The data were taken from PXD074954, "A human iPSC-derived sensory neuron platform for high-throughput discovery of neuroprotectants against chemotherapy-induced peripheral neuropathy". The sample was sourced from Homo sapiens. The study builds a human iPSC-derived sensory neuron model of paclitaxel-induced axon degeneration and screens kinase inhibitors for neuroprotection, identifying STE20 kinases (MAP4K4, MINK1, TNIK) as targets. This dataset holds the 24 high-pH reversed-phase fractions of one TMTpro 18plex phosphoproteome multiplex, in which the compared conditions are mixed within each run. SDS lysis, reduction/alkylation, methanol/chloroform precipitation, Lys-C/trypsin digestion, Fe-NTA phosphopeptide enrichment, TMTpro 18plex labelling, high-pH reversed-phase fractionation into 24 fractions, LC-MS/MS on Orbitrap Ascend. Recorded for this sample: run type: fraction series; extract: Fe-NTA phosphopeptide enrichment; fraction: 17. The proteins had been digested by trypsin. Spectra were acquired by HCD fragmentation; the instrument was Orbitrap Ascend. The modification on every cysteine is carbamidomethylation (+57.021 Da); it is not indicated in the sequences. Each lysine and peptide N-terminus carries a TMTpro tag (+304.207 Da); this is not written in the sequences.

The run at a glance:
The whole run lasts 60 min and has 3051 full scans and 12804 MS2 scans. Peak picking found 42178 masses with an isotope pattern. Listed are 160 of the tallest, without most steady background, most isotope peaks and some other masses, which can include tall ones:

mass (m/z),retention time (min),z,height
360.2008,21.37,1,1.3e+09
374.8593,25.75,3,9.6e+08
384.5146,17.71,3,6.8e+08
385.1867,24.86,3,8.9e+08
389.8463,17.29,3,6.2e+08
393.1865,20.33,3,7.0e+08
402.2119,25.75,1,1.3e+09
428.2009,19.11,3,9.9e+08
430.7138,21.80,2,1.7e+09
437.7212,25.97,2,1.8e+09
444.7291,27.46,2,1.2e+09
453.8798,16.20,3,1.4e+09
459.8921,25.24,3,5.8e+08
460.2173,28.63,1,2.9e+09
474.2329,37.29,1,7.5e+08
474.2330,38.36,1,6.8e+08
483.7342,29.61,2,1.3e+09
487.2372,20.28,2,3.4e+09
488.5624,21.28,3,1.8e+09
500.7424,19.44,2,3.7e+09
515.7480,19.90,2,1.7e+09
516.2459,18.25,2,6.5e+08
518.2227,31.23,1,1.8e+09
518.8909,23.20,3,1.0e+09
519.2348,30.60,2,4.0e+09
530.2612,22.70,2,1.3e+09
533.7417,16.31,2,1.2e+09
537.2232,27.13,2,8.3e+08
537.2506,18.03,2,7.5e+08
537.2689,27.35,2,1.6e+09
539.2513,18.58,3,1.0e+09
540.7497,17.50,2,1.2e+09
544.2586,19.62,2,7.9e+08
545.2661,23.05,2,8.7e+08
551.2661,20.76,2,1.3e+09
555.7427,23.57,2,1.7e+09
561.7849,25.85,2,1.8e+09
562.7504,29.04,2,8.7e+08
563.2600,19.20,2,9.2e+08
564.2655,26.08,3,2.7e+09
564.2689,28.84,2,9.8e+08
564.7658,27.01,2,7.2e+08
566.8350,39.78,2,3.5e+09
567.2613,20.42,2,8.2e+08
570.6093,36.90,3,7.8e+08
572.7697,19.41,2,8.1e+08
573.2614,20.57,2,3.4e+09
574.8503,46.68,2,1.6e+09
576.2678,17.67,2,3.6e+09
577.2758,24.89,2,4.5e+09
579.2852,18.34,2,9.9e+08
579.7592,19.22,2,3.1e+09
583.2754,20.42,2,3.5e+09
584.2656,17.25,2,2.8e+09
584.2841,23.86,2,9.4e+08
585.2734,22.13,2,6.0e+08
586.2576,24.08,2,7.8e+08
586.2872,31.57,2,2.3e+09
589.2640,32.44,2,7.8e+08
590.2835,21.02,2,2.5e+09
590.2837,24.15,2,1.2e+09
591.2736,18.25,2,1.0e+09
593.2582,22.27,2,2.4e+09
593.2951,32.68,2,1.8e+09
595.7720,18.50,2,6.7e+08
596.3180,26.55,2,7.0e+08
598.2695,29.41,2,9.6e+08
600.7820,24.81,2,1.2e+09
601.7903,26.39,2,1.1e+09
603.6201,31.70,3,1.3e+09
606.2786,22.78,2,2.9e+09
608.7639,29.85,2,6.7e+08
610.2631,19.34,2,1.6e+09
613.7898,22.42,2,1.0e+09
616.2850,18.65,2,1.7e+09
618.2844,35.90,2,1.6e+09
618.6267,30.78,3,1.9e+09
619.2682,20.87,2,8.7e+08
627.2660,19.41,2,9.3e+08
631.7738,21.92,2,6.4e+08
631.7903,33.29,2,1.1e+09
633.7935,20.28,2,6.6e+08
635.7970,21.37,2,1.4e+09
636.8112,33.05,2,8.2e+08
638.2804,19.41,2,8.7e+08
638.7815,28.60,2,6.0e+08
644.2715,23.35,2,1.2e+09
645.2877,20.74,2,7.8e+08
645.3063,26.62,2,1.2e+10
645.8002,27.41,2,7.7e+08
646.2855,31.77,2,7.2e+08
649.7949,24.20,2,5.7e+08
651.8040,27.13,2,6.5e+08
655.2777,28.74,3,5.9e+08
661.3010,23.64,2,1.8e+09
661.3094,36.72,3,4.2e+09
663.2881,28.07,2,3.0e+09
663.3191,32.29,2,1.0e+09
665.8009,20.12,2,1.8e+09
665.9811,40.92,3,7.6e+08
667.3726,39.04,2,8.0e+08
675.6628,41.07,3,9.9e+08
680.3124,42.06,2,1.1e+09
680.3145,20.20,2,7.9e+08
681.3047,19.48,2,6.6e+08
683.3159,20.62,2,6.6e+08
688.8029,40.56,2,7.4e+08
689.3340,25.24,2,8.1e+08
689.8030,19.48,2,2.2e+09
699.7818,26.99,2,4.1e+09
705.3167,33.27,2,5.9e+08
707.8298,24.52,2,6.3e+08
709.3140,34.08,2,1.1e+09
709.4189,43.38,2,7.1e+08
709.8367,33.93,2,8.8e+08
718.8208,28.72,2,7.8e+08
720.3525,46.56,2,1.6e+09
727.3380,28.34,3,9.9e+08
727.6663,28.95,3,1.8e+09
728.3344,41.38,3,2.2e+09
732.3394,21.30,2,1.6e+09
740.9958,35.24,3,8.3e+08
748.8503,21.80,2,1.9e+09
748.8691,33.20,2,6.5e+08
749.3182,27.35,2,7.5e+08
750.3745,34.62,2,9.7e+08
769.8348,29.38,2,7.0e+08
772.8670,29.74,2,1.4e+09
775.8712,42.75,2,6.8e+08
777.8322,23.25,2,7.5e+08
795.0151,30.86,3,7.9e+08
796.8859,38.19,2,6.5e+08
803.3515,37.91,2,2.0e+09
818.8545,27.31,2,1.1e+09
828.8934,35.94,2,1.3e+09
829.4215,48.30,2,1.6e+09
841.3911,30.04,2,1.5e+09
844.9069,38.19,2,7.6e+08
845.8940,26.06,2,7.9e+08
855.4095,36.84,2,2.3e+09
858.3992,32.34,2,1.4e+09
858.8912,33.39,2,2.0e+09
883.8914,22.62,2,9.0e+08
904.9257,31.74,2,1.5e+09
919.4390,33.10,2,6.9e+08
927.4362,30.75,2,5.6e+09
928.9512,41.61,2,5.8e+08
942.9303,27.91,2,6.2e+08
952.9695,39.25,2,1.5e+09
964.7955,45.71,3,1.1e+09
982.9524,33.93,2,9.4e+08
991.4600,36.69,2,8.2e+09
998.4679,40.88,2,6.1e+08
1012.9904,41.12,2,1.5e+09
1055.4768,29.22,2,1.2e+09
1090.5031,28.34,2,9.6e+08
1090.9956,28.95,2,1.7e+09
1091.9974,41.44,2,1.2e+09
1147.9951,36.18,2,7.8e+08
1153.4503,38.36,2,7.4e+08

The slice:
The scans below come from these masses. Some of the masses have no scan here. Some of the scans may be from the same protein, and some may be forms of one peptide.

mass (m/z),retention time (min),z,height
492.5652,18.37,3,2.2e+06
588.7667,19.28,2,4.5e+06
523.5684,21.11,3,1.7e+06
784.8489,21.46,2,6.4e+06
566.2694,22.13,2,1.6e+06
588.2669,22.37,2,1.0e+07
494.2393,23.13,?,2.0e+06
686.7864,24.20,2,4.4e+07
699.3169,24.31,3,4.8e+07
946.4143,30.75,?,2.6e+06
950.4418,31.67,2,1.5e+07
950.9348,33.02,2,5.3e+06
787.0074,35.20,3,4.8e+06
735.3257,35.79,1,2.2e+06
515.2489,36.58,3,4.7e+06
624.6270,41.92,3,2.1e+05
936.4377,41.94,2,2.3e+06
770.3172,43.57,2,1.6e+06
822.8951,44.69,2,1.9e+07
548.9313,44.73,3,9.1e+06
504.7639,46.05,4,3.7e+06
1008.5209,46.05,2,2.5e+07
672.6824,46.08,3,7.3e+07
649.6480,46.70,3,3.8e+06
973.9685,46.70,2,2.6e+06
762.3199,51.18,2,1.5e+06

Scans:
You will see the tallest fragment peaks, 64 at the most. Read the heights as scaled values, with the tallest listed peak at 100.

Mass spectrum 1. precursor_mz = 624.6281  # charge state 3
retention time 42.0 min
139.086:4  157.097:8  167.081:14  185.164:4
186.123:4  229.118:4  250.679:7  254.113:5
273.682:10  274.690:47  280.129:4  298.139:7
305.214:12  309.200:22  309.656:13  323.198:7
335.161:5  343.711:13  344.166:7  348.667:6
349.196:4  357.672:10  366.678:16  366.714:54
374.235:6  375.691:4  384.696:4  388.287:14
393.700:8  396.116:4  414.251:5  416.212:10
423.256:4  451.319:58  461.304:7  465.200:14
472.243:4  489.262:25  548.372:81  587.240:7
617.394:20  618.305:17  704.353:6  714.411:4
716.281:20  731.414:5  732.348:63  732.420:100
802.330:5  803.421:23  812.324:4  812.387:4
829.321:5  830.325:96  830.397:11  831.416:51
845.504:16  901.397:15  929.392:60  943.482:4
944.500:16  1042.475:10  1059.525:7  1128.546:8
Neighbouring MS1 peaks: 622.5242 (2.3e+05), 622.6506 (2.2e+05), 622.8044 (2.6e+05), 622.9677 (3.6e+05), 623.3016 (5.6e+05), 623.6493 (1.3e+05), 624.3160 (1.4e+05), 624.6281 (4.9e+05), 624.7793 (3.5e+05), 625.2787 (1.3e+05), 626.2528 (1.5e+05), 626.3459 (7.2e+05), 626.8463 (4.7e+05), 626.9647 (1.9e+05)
Ions assigned: y1 +K (451.319), y2 +P (548.372), y2++ (274.690), y4 +DS(+79.97) (830.397), y5 +L (943.482), y5++ (472.243), b2 +S(+79.97)D (587.240), b3 +E (716.281), b4 +N (830.325), b5 +V (929.392), b6 +L (1042.475), y3-H3PO4 (617.394), y3-H3PO4++ (309.200), y4-H3PO4 (732.420), y4-H2O (812.387), y4-H3PO4++ (366.714), y5-H3PO4 (845.504), y5-H3PO4++ (423.256), b2-H3PO4 (489.262), b3-H3PO4 (618.305), b4-H3PO4 (732.348), b5-H3PO4 (831.416), b6-H3PO4 (944.500), b7-H3PO4 (1059.525), a4 (802.330), a5 (901.397), int(LD) (229.118), int(LDS(+79.97)) (396.116), intact tag (305.214)
Leading candidate: S(+79.97)DENVLDS(+79.97)PK
Match probability: 99%
Source protein: Bridge-like lipid transfer protein family member 1 (BLTP1, Q2LD37)

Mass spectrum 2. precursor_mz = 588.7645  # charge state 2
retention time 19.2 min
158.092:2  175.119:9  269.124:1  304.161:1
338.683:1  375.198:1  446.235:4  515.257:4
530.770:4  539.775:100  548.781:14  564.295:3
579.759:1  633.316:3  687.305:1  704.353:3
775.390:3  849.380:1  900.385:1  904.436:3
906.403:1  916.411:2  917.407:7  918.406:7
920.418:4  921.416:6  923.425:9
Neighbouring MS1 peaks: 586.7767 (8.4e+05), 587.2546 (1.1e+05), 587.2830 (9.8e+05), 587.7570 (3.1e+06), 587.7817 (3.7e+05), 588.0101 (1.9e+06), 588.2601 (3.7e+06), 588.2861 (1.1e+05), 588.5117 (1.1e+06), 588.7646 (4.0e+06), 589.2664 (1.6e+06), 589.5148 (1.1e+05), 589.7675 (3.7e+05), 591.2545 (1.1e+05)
Ions assigned: y1 +R (175.119), y2 +E (304.161), y3 +A (375.198), y4 +A (446.235), b3 +SGD (564.295), y1-NH3 (158.092), y5-H3PO4 (515.257), y7-H3PO4 (687.305), b4-H3PO4 (633.316), b5-H3PO4 (704.353), b6-H3PO4 (775.390), b7-H3PO4 (904.436), precursor-H3PO4++ (539.775), precursor-H2O++ (579.759)
Leading candidate: SGDS(+79.97)AAER
Match probability: 99%
Source protein: Regulator of nonsense transcripts 3B (UPF3B, Q9BZI7)

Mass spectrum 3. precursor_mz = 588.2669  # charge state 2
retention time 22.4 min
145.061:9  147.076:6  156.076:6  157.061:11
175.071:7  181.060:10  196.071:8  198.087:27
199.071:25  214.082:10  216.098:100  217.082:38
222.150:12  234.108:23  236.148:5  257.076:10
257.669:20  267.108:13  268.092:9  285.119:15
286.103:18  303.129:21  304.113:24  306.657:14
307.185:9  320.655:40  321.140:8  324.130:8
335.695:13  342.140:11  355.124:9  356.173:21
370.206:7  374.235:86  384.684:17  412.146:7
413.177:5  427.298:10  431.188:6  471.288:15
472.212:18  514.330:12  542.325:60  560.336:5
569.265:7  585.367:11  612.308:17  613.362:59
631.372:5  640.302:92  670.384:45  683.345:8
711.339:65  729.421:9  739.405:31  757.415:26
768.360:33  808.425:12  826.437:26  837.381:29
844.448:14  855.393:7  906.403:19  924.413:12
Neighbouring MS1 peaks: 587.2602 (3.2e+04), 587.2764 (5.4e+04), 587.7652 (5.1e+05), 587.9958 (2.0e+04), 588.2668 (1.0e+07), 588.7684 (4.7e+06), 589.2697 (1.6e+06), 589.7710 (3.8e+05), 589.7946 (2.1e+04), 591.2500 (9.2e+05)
Ions assigned: y2 +QS (234.108), y3 +S (321.140), b1 +S(+79.97) (472.212), b2 +P (569.265), b3 +A (640.302), b4 +A (711.339), b5 +G (768.360), b6 +S (855.393), y2-H2O (216.098), y2-NH3 (217.082), y3-H2O (303.129), y3-NH3 (304.113), b2-H3PO4 (471.288), b3-H3PO4 (542.325), b4-H3PO4 (613.362), b5-H3PO4 (670.384), b6-H3PO4 (757.415), b6-H2O (837.381), b7-H3PO4 (844.448), b7-H2O (924.413), a3 (612.308), a4 (683.345), int(GS) (145.061), int(SS-CO) (147.076), int(SS-H2O) (157.061), int(SS) (175.071)
Leading candidate: S(+79.97)PAAGSSQS
Match probability: 99%
Source protein: Nuclear factor 1 X-type (NFIX, Q14938)

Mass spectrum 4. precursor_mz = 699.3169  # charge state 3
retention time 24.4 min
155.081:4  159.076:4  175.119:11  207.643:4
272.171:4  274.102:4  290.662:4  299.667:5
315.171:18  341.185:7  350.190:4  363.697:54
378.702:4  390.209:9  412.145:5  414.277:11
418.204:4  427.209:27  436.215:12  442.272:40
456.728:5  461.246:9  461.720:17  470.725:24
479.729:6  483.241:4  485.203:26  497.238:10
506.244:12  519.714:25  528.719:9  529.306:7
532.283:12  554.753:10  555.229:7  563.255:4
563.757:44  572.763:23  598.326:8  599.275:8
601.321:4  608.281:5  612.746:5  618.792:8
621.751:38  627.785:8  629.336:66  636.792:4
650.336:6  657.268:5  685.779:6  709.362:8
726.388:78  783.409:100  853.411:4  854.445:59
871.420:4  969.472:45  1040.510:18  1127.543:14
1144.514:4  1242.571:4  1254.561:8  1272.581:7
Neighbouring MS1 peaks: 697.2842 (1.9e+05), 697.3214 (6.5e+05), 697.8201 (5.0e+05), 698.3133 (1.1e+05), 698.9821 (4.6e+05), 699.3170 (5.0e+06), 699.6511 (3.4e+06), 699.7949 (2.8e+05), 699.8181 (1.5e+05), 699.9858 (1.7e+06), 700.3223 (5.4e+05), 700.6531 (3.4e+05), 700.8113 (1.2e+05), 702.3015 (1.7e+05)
Ions assigned: y1 +R (175.119), y4 +GSA (390.209), y5 +A (461.246), y6 +A (532.283), y7 +P (629.336), y7++ (315.171), y8 +P (726.388), y8++ (363.697), y9 +G (783.409), y10 +A (854.445), y11 +D (969.472), y12 +A (1040.510), y13 +S (1127.543), y14 +D (1242.571), b1 +H (442.272), b2 +S (529.306), b6++ (485.203), b7++ +S (528.719), b9++ +AD (621.751), b10++ +A (657.268), b11++ +G (685.779), y8-NH3 (709.362), b3-H3PO4 (598.326), b3-H3PO4++ (299.667), b4-H3PO4++ (350.190), b5-H3PO4++ (378.702), b6-H3PO4 (871.420), b6-H3PO4++ (436.215), b7-H3PO4++ (479.729), b7-H2O++ (519.714), b8-H2O++ (555.229), b9-H3PO4 (1144.514), b9-H3PO4++ (572.763), b9-H2O++ (612.746), b10-H3PO4++ (608.281), b11-H3PO4 (1272.581), b11-H3PO4++ (636.792), a1 (414.277), int(GP) (155.081), int(TG) (159.076), int(TGD) (274.102)
Leading candidate: HSS(+79.97)TGDSADAGPPAAGSAR
Match probability: 90%
Source protein: Capping protein-inhibiting regulator of actin dynamics (CRACD, Q6ZU35)

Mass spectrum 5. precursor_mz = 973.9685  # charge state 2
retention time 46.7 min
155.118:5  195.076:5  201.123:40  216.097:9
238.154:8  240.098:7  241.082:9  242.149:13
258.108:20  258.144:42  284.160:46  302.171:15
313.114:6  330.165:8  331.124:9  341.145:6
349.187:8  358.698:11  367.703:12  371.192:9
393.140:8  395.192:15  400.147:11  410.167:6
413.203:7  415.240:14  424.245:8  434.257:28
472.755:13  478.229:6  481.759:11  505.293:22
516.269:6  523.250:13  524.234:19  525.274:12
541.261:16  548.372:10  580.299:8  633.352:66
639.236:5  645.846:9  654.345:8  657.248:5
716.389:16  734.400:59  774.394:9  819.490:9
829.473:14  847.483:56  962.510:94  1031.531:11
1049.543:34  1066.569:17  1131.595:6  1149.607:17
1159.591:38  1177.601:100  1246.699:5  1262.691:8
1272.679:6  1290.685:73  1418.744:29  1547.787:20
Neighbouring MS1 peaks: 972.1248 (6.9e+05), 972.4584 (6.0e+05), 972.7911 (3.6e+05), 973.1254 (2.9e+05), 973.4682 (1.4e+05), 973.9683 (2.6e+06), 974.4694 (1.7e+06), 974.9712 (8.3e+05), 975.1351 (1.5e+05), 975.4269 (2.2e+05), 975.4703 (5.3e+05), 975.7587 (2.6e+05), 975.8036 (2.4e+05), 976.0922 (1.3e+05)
Ions assigned: y3 +TS(+79.97)I (400.147), y5 +QE (657.248), b1 +E (434.257), b2 +A (505.293), b3 +Q (633.352), b4 +T (734.400), b5 +L (847.483), b6 +D (962.510), b7 +S (1049.543), b8 +Q (1177.601), b9 +I (1290.685), b10 +Q (1418.744), b11 +E (1547.787), y2-H3PO4 (201.123), y3-H3PO4 (302.171), y5-H2O (639.236), b4-H2O (716.389), b5-H2O (829.473), b7-H2O (1031.531), b8-H2O (1159.591), b9-H2O (1272.679), a5 (819.490), a8 (1149.607), a9 (1262.691), int(SQ) (216.097), int(QE-H2O) (240.098), int(QI) (242.149), int(QE) (258.108), int(DSQ-H2O) (313.114), int(TLD) (330.165), int(DSQ) (331.124), int(IQE) (371.192)
Leading candidate: EAQTLDSQIQETS(+79.97)I
Match probability: 95%
Source protein: Microtubule-associated protein 4 (MAP4, P27816)

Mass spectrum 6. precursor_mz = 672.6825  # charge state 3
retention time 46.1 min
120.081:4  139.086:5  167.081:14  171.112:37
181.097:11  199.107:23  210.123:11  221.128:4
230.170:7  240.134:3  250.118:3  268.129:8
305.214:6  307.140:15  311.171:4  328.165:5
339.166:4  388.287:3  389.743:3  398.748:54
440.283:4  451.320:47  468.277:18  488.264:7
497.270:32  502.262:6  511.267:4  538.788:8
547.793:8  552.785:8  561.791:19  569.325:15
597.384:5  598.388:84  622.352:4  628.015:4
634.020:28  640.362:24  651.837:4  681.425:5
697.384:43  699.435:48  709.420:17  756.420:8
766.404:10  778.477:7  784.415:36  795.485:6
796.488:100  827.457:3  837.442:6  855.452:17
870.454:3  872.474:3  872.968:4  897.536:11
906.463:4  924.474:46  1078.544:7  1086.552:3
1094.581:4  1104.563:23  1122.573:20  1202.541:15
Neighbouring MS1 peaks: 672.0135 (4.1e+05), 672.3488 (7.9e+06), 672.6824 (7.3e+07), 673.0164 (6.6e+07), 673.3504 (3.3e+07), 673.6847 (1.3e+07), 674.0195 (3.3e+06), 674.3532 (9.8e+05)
Ions assigned: y1 +K (451.320), y2 +F (598.388), y3 +T (699.435), y4 +P (796.488), y4++ (398.748), y5 +T (897.536), b1 +Y (468.277), b2 +T (569.325), b3 +A (640.362), b4 +G (697.384), b5 +S (784.415), b6 +A (855.452), y3-H2O (681.425), y4-H2O (778.477), y4-H2O++ (389.743), b3-H2O (622.352), b5-H2O (766.404), b6-H2O (837.442), b7-H3PO4 (924.474), b9-H3PO4 (1122.573), b9-H2O (1202.541), a1 (440.283), a5 (756.420), a6 (827.457), int(PT-CO) (171.112), int(PT-H2O) (181.097), int(PT) (199.107), imm F (120.081), intact tag (305.214)
Leading candidate: YTAGSAS(+79.97)PTPTFK
Match probability: 99%
Source protein: Bridge-like lipid transfer protein family member 1 (BLTP1, Q2LD37)

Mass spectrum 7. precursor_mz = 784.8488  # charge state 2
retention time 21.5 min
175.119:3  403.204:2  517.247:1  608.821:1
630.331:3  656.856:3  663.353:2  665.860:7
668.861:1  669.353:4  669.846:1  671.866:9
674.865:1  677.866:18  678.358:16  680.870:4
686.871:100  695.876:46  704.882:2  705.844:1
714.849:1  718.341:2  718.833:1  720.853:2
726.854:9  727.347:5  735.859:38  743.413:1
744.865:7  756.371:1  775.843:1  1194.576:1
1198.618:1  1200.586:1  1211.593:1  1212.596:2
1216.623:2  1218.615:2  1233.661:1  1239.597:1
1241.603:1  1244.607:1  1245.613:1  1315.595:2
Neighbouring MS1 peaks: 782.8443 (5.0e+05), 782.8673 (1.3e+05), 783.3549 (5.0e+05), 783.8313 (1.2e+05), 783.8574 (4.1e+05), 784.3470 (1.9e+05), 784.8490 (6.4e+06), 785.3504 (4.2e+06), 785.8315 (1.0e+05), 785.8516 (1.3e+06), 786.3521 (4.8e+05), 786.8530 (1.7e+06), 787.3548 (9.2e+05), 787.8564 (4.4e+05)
Ions assigned: y1 +R (175.119), y4 +GGN (403.204), y5 +N (517.247), y6 +L (630.331), y8-H3PO4 (756.371), precursor-H3PO4++ (735.859), precursor-H2O++ (775.843)
Leading candidate: S(+79.97)SRGS(+79.97)LNGGNR
Match probability: 65%
Not ruled out: SS(+79.97)RGS(+79.97)LNGGNR (25%); S(+79.97)S(+79.97)RGSLNGGNR (10%)
Source protein: Bridge-like lipid transfer protein family member 1 (BLTP1, Q2LD37)

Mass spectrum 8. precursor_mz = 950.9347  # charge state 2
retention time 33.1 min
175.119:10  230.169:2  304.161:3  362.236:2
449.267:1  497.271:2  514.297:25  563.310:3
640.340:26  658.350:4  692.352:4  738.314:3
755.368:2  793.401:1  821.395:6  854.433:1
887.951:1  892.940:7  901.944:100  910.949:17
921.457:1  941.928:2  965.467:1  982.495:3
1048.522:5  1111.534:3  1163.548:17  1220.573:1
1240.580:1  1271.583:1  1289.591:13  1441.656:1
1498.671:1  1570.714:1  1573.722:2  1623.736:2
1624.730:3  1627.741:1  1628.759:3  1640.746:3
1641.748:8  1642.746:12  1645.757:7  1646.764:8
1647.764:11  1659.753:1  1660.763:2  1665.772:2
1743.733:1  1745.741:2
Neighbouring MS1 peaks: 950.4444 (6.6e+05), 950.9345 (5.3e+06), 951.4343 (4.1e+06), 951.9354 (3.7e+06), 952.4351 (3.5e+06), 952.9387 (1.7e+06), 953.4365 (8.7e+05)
Ions assigned: y1 +R (175.119), y2 +E (304.161), y4 +PL (514.297), y6 +GS(+79.97) (738.314), b1 +G (362.236), b2 +S (449.267), b3 +N (563.310), b4 +E (692.352), b5 +E (821.395), b7 +QV (1048.522), b8 +N(+0.98) (1163.548), b9 +G (1220.573), y4-NH3 (497.271), y6-H3PO4 (640.340), y7-H3PO4 (755.368), y8-H3PO4 (854.433), y9-H3PO4 (982.495), y10-H3PO4 (1111.534), y11-H3PO4 (1240.580), y13-H3PO4 (1441.656), b10-H3PO4 (1289.591), b13-H3PO4 (1628.759), a5 (793.401), precursor-H3PO4++ (901.944), precursor-H2O++ (941.928)
Leading candidate: GSNEEQVN(+0.98)GS(+79.97)PLER
Match probability: 90%
Source protein: Zinc finger transcription factor Trps1 (TRPS1, Q9UHF7)

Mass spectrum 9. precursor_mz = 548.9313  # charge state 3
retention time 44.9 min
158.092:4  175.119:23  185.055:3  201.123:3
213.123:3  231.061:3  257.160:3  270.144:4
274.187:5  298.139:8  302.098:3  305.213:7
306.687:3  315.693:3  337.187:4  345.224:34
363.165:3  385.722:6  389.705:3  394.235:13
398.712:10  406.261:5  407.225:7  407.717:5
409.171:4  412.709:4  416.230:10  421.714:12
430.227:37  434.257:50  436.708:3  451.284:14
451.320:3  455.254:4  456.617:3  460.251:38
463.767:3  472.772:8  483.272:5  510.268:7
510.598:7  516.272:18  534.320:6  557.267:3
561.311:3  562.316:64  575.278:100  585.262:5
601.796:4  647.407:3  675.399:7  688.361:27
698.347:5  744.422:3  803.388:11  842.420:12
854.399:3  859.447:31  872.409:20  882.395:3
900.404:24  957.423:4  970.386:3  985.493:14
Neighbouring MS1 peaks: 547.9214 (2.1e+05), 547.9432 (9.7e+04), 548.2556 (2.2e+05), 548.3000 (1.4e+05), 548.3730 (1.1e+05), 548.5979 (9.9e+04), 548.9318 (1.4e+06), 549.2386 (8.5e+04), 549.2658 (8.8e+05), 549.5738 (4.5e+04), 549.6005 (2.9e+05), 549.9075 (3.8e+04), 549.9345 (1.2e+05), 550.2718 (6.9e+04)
Ions assigned: y1 +R (175.119), y2 +V (274.187), y3 +A (345.224), y4 +D (460.251), y5 +D (575.278), y6 +I (688.361), y7 +D (803.388), y8 +S(+79.97) (970.386), b1 +E (434.257), b2 +Q (562.316), b3 +I (675.399), b5 +S(+79.97)D (957.423), y1-NH3 (158.092), y2-NH3 (257.160), y5-H2O (557.267), y8-H3PO4 (872.409), y8-H3PO4++ (436.708), y9-H3PO4 (985.493), b4-H3PO4 (744.422), b5-H3PO4 (859.447), a1 (406.261), a2 (534.320), a3 (647.407), precursor-H3PO4+++ (516.272), int(DD) (231.061), int(DDA) (302.098), intact tag (305.213)
Leading candidate: EQIS(+79.97)DIDDAVR
Match probability: 99%
Source protein: Activated RNA polymerase II transcriptional coactivator p15 (SUB1, P53999)

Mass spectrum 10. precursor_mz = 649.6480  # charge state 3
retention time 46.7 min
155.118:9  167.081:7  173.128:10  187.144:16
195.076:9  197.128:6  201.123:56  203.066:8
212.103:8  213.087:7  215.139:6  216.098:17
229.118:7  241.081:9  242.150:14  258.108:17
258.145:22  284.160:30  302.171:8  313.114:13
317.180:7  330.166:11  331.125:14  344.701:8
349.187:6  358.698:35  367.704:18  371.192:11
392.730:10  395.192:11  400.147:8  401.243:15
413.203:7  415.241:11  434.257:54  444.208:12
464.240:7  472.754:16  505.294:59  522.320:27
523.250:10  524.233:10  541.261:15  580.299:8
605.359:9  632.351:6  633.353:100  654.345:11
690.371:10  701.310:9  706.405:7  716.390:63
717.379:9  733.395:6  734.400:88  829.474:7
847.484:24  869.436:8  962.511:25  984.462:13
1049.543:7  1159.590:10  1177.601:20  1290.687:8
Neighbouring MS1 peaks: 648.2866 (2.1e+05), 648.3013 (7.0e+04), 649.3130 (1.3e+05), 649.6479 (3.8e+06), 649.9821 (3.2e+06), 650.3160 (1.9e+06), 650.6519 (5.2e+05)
The same neutral mass as scan 5, at another charge and at about the same time. The peaks in common include scan 5's b3, b4, b5, b6, b7, b8, b9 and y3.
Ions assigned: y3 +TS(+79.97)I (400.147), b1 +E (434.257), b2 +A (505.294), b3 +Q (633.353), b4 +T (734.400), b5 +L (847.484), b6 +D (962.511), b7 +S (1049.543), b8 +Q (1177.601), b9 +I (1290.687), y2-H3PO4 (201.123), y3-H3PO4 (302.171), b4-H2O (716.390), b4-NH3 (717.379), b5-H2O (829.474), b8-H2O (1159.590), a3 (605.359), a4 (706.405), int(TL-CO) (187.144), int(TL-H2O) (197.128), int(DS) (203.066), int(TL) (215.139), int(SQ) (216.098), int(LD) (229.118), int(QI) (242.150), int(QE) (258.108), int(DSQ-H2O) (313.114), int(TLD) (330.166), int(DSQ) (331.125), int(IQE) (371.192), int(LDSQ) (444.208)
Leading candidate: EAQTLDSQIQETS(+79.97)I
Match probability: 90%
Not ruled out: EAQTLDSQIQET(+79.97)SI (5%)
Source protein: Microtubule-associated protein 4 (MAP4, P27816)

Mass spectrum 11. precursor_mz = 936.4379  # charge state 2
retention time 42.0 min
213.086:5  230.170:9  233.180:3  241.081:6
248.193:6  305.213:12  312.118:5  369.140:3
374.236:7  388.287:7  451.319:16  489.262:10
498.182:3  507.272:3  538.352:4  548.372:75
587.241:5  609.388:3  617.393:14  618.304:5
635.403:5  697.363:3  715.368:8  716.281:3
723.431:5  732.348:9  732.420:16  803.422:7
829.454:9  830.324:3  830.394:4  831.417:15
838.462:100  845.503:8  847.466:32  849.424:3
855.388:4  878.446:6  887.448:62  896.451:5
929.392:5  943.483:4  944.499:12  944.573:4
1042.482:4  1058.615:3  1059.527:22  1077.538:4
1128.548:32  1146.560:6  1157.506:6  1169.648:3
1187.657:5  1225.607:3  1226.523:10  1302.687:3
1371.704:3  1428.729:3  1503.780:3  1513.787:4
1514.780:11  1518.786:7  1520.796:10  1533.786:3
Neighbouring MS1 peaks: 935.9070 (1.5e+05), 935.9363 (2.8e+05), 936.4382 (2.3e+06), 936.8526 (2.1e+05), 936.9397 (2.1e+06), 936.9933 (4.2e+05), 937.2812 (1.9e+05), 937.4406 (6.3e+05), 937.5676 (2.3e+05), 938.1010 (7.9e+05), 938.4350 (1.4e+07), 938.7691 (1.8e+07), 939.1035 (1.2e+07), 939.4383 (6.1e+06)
The same neutral mass as scan 1, in a different charge state and at about the same time. Recurring here: that scan's b3, b4, b5, b6, y1, y2, y4 and y5.
Ions assigned: y1 +K (451.319), y2 +P (548.372), y3 +S(+79.97) (715.368), y4 +D (830.394), y5 +L (943.483), b2 +S(+79.97)D (587.241), b3 +E (716.281), b4 +N (830.324), b5 +V (929.392), b6 +L (1042.482), b7 +D (1157.506), y3-H3PO4 (617.393), y3-H2O (697.363), y4-H3PO4 (732.420), y5-H3PO4 (845.503), y6-H3PO4 (944.573), y7-H3PO4 (1058.615), y8-H3PO4 (1187.657), y9-H3PO4 (1302.687), b2-H3PO4 (489.262), b3-H3PO4 (618.304), b4-H3PO4 (732.348), b5-H3PO4 (831.417), b6-H3PO4 (944.499), b7-H3PO4 (1059.527), b8-H3PO4 (1226.523), precursor-H3PO4++ (887.448), intact tag (305.213)
Leading candidate: S(+79.97)DENVLDS(+79.97)PK
Match probability: 99%
Source protein: Bridge-like lipid transfer protein family member 1 (BLTP1, Q2LD37)

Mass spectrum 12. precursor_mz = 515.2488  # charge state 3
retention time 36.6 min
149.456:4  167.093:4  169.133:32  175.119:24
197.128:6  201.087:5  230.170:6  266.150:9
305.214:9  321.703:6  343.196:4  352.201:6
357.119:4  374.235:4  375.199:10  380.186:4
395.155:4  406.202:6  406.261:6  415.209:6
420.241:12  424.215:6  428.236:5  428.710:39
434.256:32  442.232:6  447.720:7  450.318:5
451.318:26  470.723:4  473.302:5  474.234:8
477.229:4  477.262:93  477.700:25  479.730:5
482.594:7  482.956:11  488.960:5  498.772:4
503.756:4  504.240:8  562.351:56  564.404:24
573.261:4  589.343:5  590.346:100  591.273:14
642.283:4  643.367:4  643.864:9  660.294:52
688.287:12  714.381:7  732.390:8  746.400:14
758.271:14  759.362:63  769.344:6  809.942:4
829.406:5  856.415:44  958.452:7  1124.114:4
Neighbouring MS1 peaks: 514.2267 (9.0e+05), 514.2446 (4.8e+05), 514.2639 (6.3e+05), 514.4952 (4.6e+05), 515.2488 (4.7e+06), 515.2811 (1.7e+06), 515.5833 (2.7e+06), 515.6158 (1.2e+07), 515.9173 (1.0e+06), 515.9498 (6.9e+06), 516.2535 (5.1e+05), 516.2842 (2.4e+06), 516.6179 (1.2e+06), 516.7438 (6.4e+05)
Ions assigned: y1 +R (175.119), y3 +AE (375.199), y4 +E (504.240), y5 +S (591.273), y6 +S(+79.97) (758.271), y8++ +PV (477.700), b1 +D (420.241), b2 +G (477.262), b3 +I (590.346), y5-H2O (573.261), y6-H3PO4 (660.294), y7-H3PO4 (759.362), y7-H3PO4++ (380.186), y8-H3PO4 (856.415), y8-H3PO4++ (428.710), a3 (562.351), precursor-H3PO4+++ (482.594), int(PV-CO) (169.133), int(PV) (197.128), int(EA) (201.087), intact tag (305.214)
Leading candidate: DGIPVS(+79.97)SEAER
Match probability: 98%
Source protein: Endoplasmic reticulum-Golgi intermediate compartment protein 3 (ERGIC3, Q9Y282)

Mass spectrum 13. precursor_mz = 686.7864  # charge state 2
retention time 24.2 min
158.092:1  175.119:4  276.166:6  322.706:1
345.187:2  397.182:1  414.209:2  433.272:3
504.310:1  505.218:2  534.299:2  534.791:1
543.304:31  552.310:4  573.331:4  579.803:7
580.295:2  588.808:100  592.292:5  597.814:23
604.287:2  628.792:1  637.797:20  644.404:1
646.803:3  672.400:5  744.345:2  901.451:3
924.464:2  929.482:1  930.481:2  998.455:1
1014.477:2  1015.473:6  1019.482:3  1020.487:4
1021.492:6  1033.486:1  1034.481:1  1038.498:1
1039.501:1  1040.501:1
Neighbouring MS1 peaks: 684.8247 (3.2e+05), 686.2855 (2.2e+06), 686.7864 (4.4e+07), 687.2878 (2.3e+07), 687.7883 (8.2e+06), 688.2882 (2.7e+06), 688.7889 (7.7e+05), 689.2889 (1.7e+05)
Ions assigned: y1 +R (175.119), y2 +T (276.166), b1 +Q (433.272), b2 +A (504.310), y1-NH3 (158.092), y3-H3PO4 (345.187), y4-H3PO4 (505.218), y5-H3PO4 (604.287), b3-H3PO4 (573.331), b4-H3PO4 (672.400), precursor-H3PO4++ (637.797)
Leading candidate: QAS(+79.97)VCS(+79.97)TR
Match probability: 98%
Source protein: Bridge-like lipid transfer protein family member 1 (BLTP1, Q2LD37)

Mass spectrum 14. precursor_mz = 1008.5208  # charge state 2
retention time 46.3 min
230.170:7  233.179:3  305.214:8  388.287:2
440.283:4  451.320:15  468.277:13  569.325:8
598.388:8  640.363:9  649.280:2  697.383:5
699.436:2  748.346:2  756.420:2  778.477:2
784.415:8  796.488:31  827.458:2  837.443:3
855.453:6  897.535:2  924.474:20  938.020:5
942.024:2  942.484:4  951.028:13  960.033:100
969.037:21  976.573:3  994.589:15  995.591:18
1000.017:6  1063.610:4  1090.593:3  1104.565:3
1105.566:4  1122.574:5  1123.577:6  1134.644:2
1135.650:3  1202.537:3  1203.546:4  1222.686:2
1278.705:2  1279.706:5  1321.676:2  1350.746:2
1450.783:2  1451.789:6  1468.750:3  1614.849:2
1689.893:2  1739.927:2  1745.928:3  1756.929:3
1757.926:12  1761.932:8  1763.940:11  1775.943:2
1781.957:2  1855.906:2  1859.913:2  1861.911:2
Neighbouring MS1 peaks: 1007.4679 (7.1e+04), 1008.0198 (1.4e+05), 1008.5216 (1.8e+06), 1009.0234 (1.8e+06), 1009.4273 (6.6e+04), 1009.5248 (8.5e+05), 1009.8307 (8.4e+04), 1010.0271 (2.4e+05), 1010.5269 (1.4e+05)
The same neutral mass as scan 6, in a different charge state and at about the same time. Recurring here: that scan's b4, b5, b6, y1, y2, y3, y4 and y5.
Ions assigned: y1 +K (451.320), y2 +F (598.388), y3 +T (699.436), y4 +P (796.488), y5 +T (897.535), y6 +P (994.589), b1 +Y (468.277), b2 +T (569.325), b3 +A (640.363), b4 +G (697.383), b5 +S (784.415), b6 +A (855.453), y4-H2O (778.477), y6-H2O (976.573), y7-H3PO4 (1063.610), y8-H3PO4 (1134.644), y10-H3PO4 (1278.705), y12-H3PO4 (1450.783), b6-H2O (837.443), b7-H3PO4 (924.474), b9-H3PO4 (1122.574), b9-H2O (1202.537), a1 (440.283), a5 (756.420), a6 (827.458), intact tag (305.214), y6 isotope (995.591), b9-H3PO4 isotope (1123.577), b9-H2O isotope (1203.546)
Leading candidate: YTAGSAS(+79.97)PTPTFK
Match probability: 99%
Source protein: Bridge-like lipid transfer protein family member 1 (BLTP1, Q2LD37)

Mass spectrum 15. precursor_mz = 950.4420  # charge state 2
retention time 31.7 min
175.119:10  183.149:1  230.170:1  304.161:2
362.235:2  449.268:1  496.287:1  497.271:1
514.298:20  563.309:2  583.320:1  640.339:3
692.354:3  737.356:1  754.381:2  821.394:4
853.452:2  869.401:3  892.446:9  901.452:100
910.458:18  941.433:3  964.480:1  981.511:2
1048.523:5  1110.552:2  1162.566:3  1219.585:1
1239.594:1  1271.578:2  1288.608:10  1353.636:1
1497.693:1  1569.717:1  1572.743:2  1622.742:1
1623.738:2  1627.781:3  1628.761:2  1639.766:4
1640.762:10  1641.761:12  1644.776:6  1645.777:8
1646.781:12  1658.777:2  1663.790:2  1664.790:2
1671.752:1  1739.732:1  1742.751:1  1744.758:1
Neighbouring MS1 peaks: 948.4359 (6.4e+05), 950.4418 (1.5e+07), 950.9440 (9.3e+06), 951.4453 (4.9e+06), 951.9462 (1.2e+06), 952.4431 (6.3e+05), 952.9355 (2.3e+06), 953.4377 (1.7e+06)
Against scan 8, this peptide measures about 0.99 Da lighter. Recurring here: that scan's b2, b3, b4, b5, b7, y1, y2 and y4. Moved by the same mass: that scan's b8 to 1162.566, b9 to 1219.585.
Ions assigned: y1 +R (175.119), y2 +E (304.161), y4 +PL (514.298), b1 +G (362.235), b2 +S (449.268), b3 +N (563.309), b4 +E (692.354), b5 +E (821.394), b7 +QV (1048.523), b8 +N (1162.566), b9 +G (1219.585), y4-H2O (496.287), y4-NH3 (497.271), y5-H3PO4 (583.320), y6-H3PO4 (640.339), y7-H3PO4 (754.381), y8-H3PO4 (853.452), y9-H3PO4 (981.511), y10-H3PO4 (1110.552), y11-H3PO4 (1239.594), y12-H3PO4 (1353.636), b10-H3PO4 (1288.608), b13-H3PO4 (1627.781), precursor-H3PO4++ (901.452), precursor-H2O++ (941.433)
Leading candidate: GSNEEQVNGS(+79.97)PLER
Match probability: 99%
Source protein: Zinc finger transcription factor Trps1 (TRPS1, Q9UHF7)

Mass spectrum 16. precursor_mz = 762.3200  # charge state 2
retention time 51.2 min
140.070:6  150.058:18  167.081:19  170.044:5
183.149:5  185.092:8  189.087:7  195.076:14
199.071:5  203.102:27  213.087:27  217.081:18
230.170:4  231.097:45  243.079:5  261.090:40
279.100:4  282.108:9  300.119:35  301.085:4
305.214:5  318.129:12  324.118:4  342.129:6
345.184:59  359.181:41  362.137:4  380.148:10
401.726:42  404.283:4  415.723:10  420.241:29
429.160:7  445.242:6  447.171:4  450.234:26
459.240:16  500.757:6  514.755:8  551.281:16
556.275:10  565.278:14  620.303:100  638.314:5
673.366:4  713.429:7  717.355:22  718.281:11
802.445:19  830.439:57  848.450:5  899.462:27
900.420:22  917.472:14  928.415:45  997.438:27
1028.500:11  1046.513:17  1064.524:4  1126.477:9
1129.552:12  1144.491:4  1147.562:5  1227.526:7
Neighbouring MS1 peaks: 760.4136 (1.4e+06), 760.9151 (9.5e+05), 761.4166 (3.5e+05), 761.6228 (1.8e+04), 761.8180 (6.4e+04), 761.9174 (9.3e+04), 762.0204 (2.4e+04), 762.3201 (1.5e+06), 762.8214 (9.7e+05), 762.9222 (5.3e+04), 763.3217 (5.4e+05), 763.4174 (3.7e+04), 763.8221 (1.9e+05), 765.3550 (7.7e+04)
Ions assigned: y1 +M (150.058), y2 +E (279.100), y3 +T (380.148), b1 +D (420.241), b2 +M (551.281), b3 +S(+79.97) (718.281), b5 +PL (928.415), b7 +SE (1144.491), y2-H2O (261.090), y3-H2O (362.137), b3-H3PO4 (620.303), b4-H3PO4 (717.355), b5-H3PO4 (830.439), b6-H3PO4 (917.472), b6-H2O (997.438), b7-H3PO4 (1046.513), b7-H2O (1126.477), b8-H3PO4 (1147.562), b8-H2O (1227.526), a5 (900.420), int(SE-CO) (189.087), int(SE-H2O) (199.071), int(ET-CO) (203.102), int(ET-H2O) (213.087), int(SE) (217.081), int(ET) (231.097), int(SET-H2O) (300.119), int(SET) (318.129), int(SETE) (447.171), intact tag (305.214)
Leading candidate: DMS(+79.97)PLSETEM
Match probability: 99%
Source protein: Microtubule-associated protein 4 (MAP4, P27816)

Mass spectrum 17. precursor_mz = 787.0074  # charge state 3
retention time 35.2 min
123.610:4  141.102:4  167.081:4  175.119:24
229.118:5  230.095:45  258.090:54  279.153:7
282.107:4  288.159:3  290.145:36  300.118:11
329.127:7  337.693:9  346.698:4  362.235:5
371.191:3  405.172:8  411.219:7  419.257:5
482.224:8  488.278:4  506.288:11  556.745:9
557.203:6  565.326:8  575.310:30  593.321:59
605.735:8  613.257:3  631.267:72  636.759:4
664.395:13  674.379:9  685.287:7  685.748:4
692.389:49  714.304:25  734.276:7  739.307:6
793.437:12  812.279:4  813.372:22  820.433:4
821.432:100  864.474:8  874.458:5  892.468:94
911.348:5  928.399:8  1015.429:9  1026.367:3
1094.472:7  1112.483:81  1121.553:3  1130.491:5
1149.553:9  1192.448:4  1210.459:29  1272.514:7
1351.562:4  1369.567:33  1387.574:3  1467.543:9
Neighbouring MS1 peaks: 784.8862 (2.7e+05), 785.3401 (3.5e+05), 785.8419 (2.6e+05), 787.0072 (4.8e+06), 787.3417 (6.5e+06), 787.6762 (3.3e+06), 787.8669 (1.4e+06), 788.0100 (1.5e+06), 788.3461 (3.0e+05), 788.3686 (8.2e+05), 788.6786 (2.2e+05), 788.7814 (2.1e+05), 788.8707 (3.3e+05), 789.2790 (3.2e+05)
Ions assigned: y1 +R (175.119), y2 +D (290.145), y3 +D (405.172), y5 +PE (631.267), y6 +T(+79.97) (812.279), y7 +V (911.348), y8 +D (1026.367), y9++ +S (557.203), y10 +P (1210.459), y10++ (605.735), y11++ +C (685.748), y12 +P (1467.543), y12++ (734.276), b1 +G (362.235), b2 +G (419.257), b3 +S (506.288), b4 +S (593.321), b5 +V (692.389), b6 +E (821.432), b7 +A (892.468), b9 +PC (1149.553), y5-H2O (613.257), y6-H3PO4 (714.304), y7-H3PO4 (813.372), y8-H3PO4 (928.399), y9-H3PO4 (1015.429), y10-H3PO4 (1112.483), y10-H2O (1192.448), y10-H3PO4++ (556.745), y11-H3PO4 (1272.514), y11-H3PO4++ (636.759), y12-H3PO4 (1369.567), y12-H3PO4++ (685.287), b3-H2O (488.278), b4-H2O (575.310), b5-H2O (674.379), b7-H2O (874.458), a4 (565.326), a5 (664.395), a6 (793.437), a7 (864.474), a9 (1121.553), int(VE) (229.118), int(PC-CO) (230.095), int(PC) (258.090), int(PSD-H2O) (282.107), int(PSD) (300.118), int(APC) (329.127)
Leading candidate: GGSSVEAPCPSDVT(+79.97)PEDDR
Match probability: 99%
Source protein: Uncharacterized protein KIAA1671 (KIAA1671, Q9BY89)

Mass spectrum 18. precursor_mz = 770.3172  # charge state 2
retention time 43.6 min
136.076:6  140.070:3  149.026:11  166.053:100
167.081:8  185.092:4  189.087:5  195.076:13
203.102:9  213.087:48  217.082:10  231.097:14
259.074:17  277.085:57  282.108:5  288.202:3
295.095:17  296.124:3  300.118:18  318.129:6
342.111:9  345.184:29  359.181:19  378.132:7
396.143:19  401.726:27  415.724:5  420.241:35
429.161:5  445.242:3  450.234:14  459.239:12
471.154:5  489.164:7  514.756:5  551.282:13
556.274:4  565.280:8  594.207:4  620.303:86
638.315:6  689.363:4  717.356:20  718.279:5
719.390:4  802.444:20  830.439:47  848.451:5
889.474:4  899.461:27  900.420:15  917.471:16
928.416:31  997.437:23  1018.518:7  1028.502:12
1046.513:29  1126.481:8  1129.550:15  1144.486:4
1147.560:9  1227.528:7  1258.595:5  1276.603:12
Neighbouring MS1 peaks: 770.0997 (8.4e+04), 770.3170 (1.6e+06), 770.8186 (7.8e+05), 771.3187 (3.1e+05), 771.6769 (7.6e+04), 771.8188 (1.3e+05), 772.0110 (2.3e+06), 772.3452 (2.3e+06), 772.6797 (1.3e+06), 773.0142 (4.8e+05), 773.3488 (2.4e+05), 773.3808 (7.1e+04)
Relative to scan 16, this peptide measures about 15.99 Da heavier. Recurring here: that scan's b1, b2, b3, b5 and b7. Shifted by that mass: scan 16's y1 to 166.053, y2 to 295.095, y3 to 396.143.
Ions assigned: y1 +M(+15.99) (166.053), y2 +E (295.095), y3 +T (396.143), b1 +D (420.241), b2 +M (551.282), b3 +S(+79.97) (718.279), b5 +PL (928.416), b7 +SE (1144.486), y2-CH4SO (231.097), y2-H2O (277.085), y3-H2O (378.132), y5-H2O (594.207), b3-H3PO4 (620.303), b4-H3PO4 (717.356), b5-H3PO4 (830.439), b6-H3PO4 (917.471), b6-H2O (997.437), b7-H3PO4 (1046.513), b7-H2O (1126.481), b8-H3PO4 (1147.560), b8-H2O (1227.528), b9-H3PO4 (1276.603), a5 (900.420), int(SE-CO) (189.087), int(SE) (217.082), int(SET-H2O) (300.118), int(SET) (318.129)
Leading candidate: DMS(+79.97)PLSETEM(+15.99)
Match probability: 99%
Source protein: Microtubule-associated protein 4 (MAP4, P27816)

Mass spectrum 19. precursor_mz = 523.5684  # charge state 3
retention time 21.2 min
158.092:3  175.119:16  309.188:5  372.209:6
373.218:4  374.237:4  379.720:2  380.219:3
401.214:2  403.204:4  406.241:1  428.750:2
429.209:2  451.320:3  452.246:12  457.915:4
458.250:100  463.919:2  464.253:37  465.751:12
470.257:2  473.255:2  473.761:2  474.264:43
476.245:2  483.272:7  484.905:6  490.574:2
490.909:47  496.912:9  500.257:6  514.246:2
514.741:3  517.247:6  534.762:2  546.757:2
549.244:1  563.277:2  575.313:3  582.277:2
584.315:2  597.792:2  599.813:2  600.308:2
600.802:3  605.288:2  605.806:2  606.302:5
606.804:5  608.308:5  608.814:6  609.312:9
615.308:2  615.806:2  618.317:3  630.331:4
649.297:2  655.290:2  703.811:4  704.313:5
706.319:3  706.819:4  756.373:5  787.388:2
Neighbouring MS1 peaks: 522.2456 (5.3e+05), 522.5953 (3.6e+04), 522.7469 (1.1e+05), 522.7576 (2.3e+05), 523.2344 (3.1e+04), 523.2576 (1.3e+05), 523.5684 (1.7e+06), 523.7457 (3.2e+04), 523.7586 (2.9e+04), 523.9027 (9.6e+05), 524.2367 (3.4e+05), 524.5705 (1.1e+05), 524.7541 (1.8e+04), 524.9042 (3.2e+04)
Ions assigned: y1 +R (175.119), y4 +GGN (403.204), y5 +N (517.247), y6 +L (630.331), y10++ (549.244), y1-NH3 (158.092), y8-H3PO4 (756.373), y10-H3PO4++ (500.257), b3-H3PO4++ (309.188), b7-H3PO4++ (534.762), b8-H3PO4++ (563.277), precursor-H3PO4+++ (490.909)
Leading candidate: S(+79.97)SRGS(+79.97)LNGGNR
Match probability: 90%
Not ruled out: SS(+79.97)RGS(+79.97)LNGGNR (5%)
Source protein: Bridge-like lipid transfer protein family member 1 (BLTP1, Q2LD37)

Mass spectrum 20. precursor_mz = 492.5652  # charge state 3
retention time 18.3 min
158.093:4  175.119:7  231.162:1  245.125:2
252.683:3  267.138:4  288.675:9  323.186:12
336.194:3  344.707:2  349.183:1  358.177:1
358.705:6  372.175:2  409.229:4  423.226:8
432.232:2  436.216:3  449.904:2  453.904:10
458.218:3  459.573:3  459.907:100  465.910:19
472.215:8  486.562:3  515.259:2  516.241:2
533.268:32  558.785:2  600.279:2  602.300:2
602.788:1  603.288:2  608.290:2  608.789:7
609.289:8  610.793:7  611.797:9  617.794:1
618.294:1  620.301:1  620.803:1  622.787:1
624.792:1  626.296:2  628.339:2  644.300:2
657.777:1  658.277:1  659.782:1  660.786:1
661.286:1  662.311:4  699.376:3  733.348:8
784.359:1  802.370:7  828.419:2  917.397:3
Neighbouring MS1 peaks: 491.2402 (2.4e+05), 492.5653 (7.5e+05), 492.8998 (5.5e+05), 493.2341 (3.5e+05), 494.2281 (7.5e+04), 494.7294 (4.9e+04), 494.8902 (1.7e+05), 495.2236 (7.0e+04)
Ions assigned: y1 +R (175.119), y3 +SS (349.183), y4 +S (436.216), y5 +P (533.268), y5++ (267.138), y6 +E (662.311), y7 +A (733.348), b1++ +R (231.162), b2++ +D (288.675), b3++ +S(+79.97) (372.175), b5++ +AE (472.215), y1-NH3 (158.093), y2-NH3 (245.125), y5-H2O (515.259), y5-NH3 (516.241), y6-H2O (644.300), y8-H3PO4 (802.370), y9-H3PO4 (917.397), b3-H3PO4++ (323.186), b4-H3PO4++ (358.705), b5-H3PO4++ (423.226), b8-H3PO4++ (558.785), b9-H3PO4++ (602.300), precursor-H3PO4+++ (459.907), precursor-H2O+++ (486.562)
Leading candidate: RDS(+79.97)AEPSSSR
Match probability: 99%
Source protein: Capping protein-inhibiting regulator of actin dynamics (CRACD, Q6ZU35)

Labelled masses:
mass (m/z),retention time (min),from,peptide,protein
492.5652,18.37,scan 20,RDS(+79.97)AEPSSSR,CRACD
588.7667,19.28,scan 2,SGDS(+79.97)AAER,UPF3B
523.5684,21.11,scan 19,S(+79.97)SRGS(+79.97)LNGGNR (site uncertain),BLTP1
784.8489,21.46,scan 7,S(+79.97)SRGS(+79.97)LNGGNR (site uncertain),BLTP1
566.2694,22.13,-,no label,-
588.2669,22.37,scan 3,S(+79.97)PAAGSSQS,NFIX
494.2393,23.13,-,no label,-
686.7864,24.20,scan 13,QAS(+79.97)VCS(+79.97)TR,BLTP1
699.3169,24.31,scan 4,HSS(+79.97)TGDSADAGPPAAGSAR,CRACD
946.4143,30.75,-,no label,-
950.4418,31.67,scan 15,GSNEEQVNGS(+79.97)PLER,TRPS1
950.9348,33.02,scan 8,GSNEEQVN(+0.98)GS(+79.97)PLER,TRPS1
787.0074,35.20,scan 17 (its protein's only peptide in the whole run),GGSSVEAPCPSDVT(+79.97)PEDDR,KIAA1671 (rests on one peptide)
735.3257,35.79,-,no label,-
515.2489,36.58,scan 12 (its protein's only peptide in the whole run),DGIPVS(+79.97)SEAER,ERGIC3 (rests on one peptide)
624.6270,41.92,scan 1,S(+79.97)DENVLDS(+79.97)PK,BLTP1
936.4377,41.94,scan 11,S(+79.97)DENVLDS(+79.97)PK,BLTP1
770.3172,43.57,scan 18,DMS(+79.97)PLSETEM(+15.99),MAP4
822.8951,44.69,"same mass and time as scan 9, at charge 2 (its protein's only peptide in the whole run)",EQIS(+79.97)DIDDAVR,SUB1 (rests on one peptide)
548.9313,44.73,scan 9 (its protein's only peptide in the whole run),EQIS(+79.97)DIDDAVR,SUB1 (rests on one peptide)
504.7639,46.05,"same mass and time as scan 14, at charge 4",YTAGSAS(+79.97)PTPTFK,BLTP1
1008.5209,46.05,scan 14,YTAGSAS(+79.97)PTPTFK,BLTP1
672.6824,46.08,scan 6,YTAGSAS(+79.97)PTPTFK,BLTP1
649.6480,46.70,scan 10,EAQTLDSQIQETS(+79.97)I (site uncertain),MAP4
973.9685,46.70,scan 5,EAQTLDSQIQETS(+79.97)I,MAP4
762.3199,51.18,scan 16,DMS(+79.97)PLSETEM,MAP4

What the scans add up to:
- Scans 1, 6, 7, 11, 13, 14 and 19: 4 peptides of Bridge-like lipid transfer protein family member 1 (BLTP1, Q2LD37). These scans cover residues 1310-1317, 1348-1357, 2597-2609 and 2624-2634 of its 5005 residues.
- Scans 4 and 20: 2 peptides of Capping protein-inhibiting regulator of actin dynamics (CRACD, Q6ZU35). These scans cover residues 872-890 and 918-927 of its 1233 residues.
- Scans 5, 10, 16 and 18: 2 peptides of Microtubule-associated protein 4 (MAP4, P27816). These scans cover residues 505-514 and 1139-1152 of its 1152 residues.